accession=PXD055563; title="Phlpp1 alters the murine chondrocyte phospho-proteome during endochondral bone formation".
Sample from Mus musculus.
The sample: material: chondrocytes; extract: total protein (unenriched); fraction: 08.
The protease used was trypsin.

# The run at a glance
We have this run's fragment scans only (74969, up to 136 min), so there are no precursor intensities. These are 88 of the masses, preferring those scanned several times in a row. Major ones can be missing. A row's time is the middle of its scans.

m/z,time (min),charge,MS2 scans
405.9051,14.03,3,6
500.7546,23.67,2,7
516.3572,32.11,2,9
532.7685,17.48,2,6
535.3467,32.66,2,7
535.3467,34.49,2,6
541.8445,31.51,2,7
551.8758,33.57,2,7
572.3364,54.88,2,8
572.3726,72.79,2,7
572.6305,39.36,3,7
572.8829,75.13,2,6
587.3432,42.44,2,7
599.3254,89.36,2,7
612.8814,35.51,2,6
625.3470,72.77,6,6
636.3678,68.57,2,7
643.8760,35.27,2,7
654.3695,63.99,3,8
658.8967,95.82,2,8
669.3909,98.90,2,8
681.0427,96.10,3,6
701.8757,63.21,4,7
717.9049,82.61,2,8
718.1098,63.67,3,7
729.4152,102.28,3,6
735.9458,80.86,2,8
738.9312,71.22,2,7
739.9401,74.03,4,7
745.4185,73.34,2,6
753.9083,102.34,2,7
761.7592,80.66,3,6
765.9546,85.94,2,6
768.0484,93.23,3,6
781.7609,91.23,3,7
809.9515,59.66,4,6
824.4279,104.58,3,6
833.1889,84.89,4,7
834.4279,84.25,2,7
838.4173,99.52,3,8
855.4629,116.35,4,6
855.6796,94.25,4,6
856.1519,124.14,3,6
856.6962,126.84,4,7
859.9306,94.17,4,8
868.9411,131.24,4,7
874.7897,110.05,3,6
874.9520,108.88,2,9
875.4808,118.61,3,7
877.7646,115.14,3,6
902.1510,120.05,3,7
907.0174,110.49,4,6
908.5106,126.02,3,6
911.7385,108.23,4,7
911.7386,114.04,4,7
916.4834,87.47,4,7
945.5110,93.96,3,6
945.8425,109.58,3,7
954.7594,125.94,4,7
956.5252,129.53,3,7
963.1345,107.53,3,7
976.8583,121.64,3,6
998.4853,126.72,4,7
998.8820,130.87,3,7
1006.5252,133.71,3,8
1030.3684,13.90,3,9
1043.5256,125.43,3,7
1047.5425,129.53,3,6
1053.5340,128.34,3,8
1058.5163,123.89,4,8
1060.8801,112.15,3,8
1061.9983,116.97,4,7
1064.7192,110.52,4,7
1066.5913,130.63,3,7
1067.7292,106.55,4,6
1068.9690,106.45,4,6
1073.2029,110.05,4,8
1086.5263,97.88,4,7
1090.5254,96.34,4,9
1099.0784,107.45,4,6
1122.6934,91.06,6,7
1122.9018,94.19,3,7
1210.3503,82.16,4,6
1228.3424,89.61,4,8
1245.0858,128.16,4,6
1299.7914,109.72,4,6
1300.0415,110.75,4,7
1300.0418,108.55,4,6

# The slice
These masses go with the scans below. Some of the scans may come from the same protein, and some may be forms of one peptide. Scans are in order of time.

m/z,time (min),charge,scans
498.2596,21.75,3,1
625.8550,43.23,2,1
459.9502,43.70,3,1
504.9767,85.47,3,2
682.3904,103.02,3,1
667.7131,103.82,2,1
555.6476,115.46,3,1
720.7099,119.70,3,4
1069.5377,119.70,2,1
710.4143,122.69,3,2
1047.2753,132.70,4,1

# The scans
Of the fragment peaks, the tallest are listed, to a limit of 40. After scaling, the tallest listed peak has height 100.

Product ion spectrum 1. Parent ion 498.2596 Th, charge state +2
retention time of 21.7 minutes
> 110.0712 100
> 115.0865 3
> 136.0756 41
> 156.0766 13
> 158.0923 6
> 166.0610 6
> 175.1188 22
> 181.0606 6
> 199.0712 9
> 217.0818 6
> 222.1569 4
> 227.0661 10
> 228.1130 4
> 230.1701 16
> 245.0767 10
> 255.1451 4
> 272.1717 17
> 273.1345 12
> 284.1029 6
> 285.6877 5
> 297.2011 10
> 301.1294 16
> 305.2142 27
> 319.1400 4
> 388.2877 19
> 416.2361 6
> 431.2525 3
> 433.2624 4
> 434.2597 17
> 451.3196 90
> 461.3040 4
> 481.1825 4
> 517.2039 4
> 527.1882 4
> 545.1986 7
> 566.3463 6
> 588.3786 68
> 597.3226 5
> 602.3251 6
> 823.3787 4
Suggested sequence: none found

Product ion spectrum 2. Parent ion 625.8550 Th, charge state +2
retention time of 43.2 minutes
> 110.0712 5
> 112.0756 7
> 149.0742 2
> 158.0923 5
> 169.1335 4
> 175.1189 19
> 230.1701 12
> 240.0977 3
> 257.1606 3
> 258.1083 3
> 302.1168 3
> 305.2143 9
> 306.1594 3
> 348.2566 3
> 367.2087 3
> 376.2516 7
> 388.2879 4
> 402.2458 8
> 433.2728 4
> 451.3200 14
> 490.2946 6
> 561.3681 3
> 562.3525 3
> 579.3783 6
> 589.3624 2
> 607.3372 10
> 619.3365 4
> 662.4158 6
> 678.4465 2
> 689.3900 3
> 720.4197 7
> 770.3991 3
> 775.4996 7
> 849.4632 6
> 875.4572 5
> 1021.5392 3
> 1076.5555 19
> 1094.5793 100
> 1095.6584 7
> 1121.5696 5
Suggested sequence: [+304.2071]-ASSGLEQVR
Match probability: 99%
From: Transmembrane protein 234 (Tmem234, Q8R1E7)
Matched peaks:
  158.0923 y1-NH3+
  175.1189 y1+
  257.1606 y2-NH3+
  305.2143 whole tag
  348.2566 a1+
  376.2516 b1+
  402.2458 y3+
  607.3372 b4+
  720.4197 b5+
  849.4632 b6+
  875.4572 y8+

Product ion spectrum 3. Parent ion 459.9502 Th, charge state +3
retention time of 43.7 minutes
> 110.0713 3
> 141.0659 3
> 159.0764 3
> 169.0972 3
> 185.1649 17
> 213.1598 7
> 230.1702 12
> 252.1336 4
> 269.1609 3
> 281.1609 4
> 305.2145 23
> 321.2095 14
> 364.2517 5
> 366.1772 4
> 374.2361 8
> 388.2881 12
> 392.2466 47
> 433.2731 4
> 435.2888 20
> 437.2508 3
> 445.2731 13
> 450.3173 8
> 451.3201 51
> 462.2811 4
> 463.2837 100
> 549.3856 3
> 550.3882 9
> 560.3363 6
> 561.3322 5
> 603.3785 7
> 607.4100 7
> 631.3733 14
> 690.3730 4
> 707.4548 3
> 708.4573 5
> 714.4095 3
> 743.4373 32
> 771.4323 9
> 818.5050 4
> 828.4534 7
Suggested sequence: [+304.2071]-SAPAT[-18.0106]GGVK[+304.2071]
Match probability: 90%
From: Histone H3.1 (H3c1, P68433) (or a close relative)
Matched peaks:
  141.0659 T[-18.0106]G internal
  169.0972 AP internal
  252.1336 PAT[-18.0106] internal
  305.2145 whole tag
  364.2517 a1+
  366.1772 PAT[-18.0106]GG internal
  374.2361 y5++
  392.2466 b1+
  435.2888 a2+
  445.2731 b2-H2O+
  451.3201 y1+
  463.2837 b2+
  550.3882 y2+
  560.3363 b3+
  603.3785 a4+
  607.4100 y3+
  631.3733 b4+
  714.4095 b5+
  743.4373 a6+
  771.4323 b6+
  818.5050 y6+
  828.4534 b7+

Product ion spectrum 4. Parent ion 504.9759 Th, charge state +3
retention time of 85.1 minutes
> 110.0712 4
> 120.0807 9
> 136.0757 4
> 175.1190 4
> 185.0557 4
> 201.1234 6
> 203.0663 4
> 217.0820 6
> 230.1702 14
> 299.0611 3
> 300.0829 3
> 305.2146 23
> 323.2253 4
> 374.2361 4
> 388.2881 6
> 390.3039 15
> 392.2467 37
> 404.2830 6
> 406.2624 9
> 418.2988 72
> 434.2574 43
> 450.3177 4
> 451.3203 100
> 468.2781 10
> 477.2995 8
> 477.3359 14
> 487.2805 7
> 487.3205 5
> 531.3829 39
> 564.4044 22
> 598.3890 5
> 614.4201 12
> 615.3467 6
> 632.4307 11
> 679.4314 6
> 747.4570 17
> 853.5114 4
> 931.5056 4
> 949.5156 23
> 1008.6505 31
Suggested sequence: [+304.2071]-LLTDSDLK[+304.2071]
Match probability: 99%
From: Protein PALS2 (Pals2, Q9JLB0)
Matched peaks:
  185.0557 DS-H2O internal
  203.0663 DS internal
  217.0820 TD internal
  305.2146 whole tag
  390.3039 a1+
  418.2988 b1+
  451.3203 y1+
  531.3829 b2+
  564.4044 y2+
  614.4201 b3-H2O+
  632.4307 b3+
  679.4314 y3+
  747.4570 b4+
  931.5056 b6-H2O+
  949.5156 b6+

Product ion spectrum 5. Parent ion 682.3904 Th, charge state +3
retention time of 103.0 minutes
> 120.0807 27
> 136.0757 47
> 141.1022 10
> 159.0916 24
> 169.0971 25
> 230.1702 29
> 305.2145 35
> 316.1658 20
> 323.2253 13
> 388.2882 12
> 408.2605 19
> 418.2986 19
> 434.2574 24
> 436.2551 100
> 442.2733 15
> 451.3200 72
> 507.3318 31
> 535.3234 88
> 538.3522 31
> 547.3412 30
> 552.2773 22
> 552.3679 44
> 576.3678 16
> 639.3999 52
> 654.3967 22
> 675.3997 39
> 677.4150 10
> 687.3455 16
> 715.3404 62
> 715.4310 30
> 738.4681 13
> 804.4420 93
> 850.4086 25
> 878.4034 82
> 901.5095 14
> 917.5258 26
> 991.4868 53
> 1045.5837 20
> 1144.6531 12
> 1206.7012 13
Suggested sequence: [+304.2071]-EIQELQVWYTK[+304.2071]
Match probability: 99%
From: Galactocerebrosidase (Galc, P54818)
Matched peaks:
  136.0757 immonium Y
  159.0916 immonium W
  305.2145 whole tag
  434.2574 b1+
  451.3200 y1+
  547.3412 b2+
  552.3679 y2+
  675.3997 b3+
  715.4310 y3+
  804.4420 b4+
  901.5095 y4+
  917.5258 b5+
  1045.5837 b6+
  1144.6531 b7+

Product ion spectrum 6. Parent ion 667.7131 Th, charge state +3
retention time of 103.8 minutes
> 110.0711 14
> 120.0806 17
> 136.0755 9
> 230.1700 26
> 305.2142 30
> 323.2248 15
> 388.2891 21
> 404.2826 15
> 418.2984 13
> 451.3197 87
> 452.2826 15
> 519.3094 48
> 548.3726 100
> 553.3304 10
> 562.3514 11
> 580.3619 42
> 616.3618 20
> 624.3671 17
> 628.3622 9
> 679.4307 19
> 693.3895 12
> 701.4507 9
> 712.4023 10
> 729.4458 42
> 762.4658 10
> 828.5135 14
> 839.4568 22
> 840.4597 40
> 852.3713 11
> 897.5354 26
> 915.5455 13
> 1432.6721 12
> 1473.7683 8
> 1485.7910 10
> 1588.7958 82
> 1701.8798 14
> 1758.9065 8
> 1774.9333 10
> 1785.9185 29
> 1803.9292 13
Suggested sequence: [+304.2071]-VDPLVSLM[+15.9949]M[+15.9949]VEK[+304.2071]
Match probability: 99%
From: 26S proteasome regulatory subunit 8 (Psmc5, P62196)
Matched peaks:
  305.2142 whole tag
  404.2826 b1+
  451.3197 y1+
  519.3094 b2+
  562.3514 y2-H2O+
  580.3619 y2+
  616.3618 b3+
  679.4307 y3+
  693.3895 y9++
  701.4507 a4+
  729.4458 b4+
  762.4658 y4-CH4SO+
  828.5135 b5+
  897.5354 b6-H2O+
  915.5455 b6+

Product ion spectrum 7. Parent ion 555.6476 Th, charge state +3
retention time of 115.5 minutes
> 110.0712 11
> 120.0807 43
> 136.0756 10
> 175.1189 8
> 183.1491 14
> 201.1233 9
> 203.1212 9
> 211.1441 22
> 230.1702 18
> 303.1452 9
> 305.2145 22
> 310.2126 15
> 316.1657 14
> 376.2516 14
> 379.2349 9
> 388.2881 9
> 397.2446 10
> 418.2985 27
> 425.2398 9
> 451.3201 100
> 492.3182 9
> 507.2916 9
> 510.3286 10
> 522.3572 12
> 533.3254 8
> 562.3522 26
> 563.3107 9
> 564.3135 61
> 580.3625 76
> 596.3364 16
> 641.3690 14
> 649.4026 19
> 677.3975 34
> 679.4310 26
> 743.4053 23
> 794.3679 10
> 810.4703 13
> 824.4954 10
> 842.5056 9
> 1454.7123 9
Against scan 6, the neutral mass is about 336.20 Da lighter. Shared peaks include that scan's y1+, y2+ and y3+.
Suggested sequence: VDPLVSLMMVEK[+304.2071]
Match probability: 99%
From: 26S proteasome regulatory subunit 8 (Psmc5, P62196)
Matched peaks:
  305.2145 whole tag
  310.2126 PLV internal
  397.2446 a4+
  425.2398 b4+
  451.3201 y1+
  510.3286 PLVSL internal
  562.3522 y2-H2O+
  580.3625 y2+
  641.3690 PLVSLM internal
  677.3975 y9++
  679.4310 y3+
  810.4703 y4+

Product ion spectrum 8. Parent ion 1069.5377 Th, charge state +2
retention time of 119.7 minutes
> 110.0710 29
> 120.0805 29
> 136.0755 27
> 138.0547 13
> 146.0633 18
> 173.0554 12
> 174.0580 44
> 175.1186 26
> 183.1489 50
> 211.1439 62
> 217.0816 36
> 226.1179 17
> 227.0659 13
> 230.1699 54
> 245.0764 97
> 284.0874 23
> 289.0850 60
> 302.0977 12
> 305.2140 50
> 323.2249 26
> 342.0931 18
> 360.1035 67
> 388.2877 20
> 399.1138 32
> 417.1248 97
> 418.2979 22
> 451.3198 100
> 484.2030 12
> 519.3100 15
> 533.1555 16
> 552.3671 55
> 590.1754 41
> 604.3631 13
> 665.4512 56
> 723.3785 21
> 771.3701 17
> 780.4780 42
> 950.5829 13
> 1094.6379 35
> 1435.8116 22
Suggested sequence: [+42.0106]-MDEDGLPLMGSGIDLTK[+304.2071]
Match probability: 99%
From: WASH complex subunit 3 (Washc3, Q9CR27)
Matched peaks:
  146.0633 a1+
  174.0580 b1+
  284.0874 EDG-H2O internal
  289.0850 b2+
  302.0977 EDG internal
  305.2140 whole tag
  342.0931 DED-H2O internal
  360.1035 DED internal
  417.1248 DEDG internal
  451.3198 y1+
  533.1555 b4+
  552.3671 y2+
  590.1754 b5+
  665.4512 y3+
  780.4780 y4+
  950.5829 y6+
  1094.6379 y8+
  1435.8116 y11+

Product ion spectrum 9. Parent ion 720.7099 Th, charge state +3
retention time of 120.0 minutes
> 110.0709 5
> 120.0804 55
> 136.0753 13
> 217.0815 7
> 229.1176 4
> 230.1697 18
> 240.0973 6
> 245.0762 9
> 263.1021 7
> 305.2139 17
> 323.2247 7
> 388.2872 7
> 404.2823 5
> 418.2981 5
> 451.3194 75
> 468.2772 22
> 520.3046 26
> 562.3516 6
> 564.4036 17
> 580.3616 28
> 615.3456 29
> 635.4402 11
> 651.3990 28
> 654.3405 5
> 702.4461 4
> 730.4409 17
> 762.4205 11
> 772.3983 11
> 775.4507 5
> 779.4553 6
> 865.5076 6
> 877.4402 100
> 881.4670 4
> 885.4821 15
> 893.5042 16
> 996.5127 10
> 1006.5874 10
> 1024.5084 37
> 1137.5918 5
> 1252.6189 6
Suggested sequence: [+304.2071]-YFFDFLDEQAEK[+304.2071]
Match probability: 99%
From: Plexin-B2 (Plxnb2, B2RXS4)
Matched peaks:
  120.0804 immonium F
  136.0753 immonium Y
  217.0815 DE-CO internal
  229.1176 LD internal
  245.0762 DE internal
  263.1021 FD internal
  305.2139 whole tag
  451.3194 y1+
  468.2772 b1+
  562.3516 y2-H2O+
  580.3616 y2+
  615.3456 b2+
  651.3990 y3+
  762.4205 b3+
  779.4553 y4+
  877.4402 b4+
  996.5127 a5+
  1024.5084 b5+
  1137.5918 b6+
  1252.6189 b7+

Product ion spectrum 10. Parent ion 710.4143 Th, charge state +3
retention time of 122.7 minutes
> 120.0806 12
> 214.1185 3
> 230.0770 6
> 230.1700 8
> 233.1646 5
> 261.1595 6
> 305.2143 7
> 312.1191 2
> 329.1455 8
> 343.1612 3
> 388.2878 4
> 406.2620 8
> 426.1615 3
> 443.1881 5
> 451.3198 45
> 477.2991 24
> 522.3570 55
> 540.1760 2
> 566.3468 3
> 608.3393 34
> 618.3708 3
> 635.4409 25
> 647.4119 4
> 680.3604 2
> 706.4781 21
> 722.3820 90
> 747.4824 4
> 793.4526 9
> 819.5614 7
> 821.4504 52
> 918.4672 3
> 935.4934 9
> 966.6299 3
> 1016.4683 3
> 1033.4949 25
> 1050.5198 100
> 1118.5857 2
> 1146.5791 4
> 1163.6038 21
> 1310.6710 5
Suggested sequence: [+304.2071]-TAMNVNDLFLAIAK[+304.2071]
Match probability: 99%
From: Ras-related protein Rab-5B (Rab5b, P61021)
Matched peaks:
  120.0806 immonium F
  214.1185 NV internal
  230.0770 ND internal
  233.1646 LF-CO internal
  261.1595 LF internal
  305.2143 whole tag
  329.1455 VND internal
  343.1612 NDL internal
  406.2620 b1+
  443.1881 NVND internal
  451.3198 y1+
  477.2991 b2+
  522.3570 y2+
  608.3393 b3+
  635.4409 y3+
  706.4781 y4+
  722.3820 b4+
  793.4526 a5+
  819.5614 y5+
  821.4504 b5+
  918.4672 b6-NH3+
  935.4934 b6+
  966.6299 y6+
  1033.4949 b7-NH3+
  1050.5198 b7+
  1146.5791 b8-NH3+
  1163.6038 b8+
  1310.6710 b9+

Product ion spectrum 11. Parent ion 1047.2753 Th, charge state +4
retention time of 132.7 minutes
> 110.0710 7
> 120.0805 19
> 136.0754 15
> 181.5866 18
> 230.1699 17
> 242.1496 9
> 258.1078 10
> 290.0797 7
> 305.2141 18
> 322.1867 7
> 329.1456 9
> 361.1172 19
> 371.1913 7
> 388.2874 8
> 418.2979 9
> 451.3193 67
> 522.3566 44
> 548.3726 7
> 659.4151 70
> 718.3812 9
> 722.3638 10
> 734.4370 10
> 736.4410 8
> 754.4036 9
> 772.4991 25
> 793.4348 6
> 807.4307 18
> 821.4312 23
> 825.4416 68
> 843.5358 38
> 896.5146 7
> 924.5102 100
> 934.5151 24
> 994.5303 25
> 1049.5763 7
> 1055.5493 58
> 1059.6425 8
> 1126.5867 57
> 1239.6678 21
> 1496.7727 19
Suggested sequence: [+304.2071]-FQSSAVMALQEAC[+57.0215]EAYLVGLFEDTNLC[+47.9847]AIHAK[+304.2071]
Match probability: 40%
From: Histone H3.1 (H3c1, P68433), if the peptide is right
Matched peaks:
  110.0710 immonium H
  120.0805 immonium F
  136.0754 immonium Y
  242.1496 LQ internal
  258.1078 QE internal
  290.0797 C[+57.0215]E internal
  305.2141 whole tag
  322.1867 AIH internal
  329.1456 QEA internal
  361.1172 EAC[+57.0215] internal
  371.1913 LQE internal
  451.3193 y1+
  522.3566 y2+
  659.4151 y3+
  754.4036 b4+
  772.4991 y4+
  807.4307 b5-H2O+
  825.4416 b5+
  843.5358 y5+
  896.5146 a6+
  924.5102 b6+
  994.5303 y6+
  1055.5493 b7+
  1126.5867 b8+
  1239.6678 b9+
  1496.7727 b11+

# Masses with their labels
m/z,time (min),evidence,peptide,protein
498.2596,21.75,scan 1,no label,-
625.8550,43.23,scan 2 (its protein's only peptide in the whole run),[+304.2071]-ASSGLEQVR,Tmem234 (rests on one peptide)
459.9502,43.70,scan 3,[+304.2071]-SAPAT[-18.0106]GGVK[+304.2071],H3c1 (or a close relative)
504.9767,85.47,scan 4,[+304.2071]-LLTDSDLK[+304.2071],Pals2
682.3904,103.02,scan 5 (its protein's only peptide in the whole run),[+304.2071]-EIQELQVWYTK[+304.2071],Galc (rests on one peptide)
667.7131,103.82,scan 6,[+304.2071]-VDPLVSLM[+15.9949]M[+15.9949]VEK[+304.2071],Psmc5
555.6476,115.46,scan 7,VDPLVSLMMVEK[+304.2071],Psmc5
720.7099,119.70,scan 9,[+304.2071]-YFFDFLDEQAEK[+304.2071],Plxnb2
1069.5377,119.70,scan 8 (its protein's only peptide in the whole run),[+42.0106]-MDEDGLPLMGSGIDLTK[+304.2071],Washc3 (rests on one peptide)
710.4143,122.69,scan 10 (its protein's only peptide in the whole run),[+304.2071]-TAMNVNDLFLAIAK[+304.2071],Rab5b (rests on one peptide)
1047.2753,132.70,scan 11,[+304.2071]-FQSSAVMALQEAC[+57.0215]EAYLVGLFEDTNLC[+47.9847]AIHAK[+304.2071] (only a guess),"H3c1, if the peptide is right"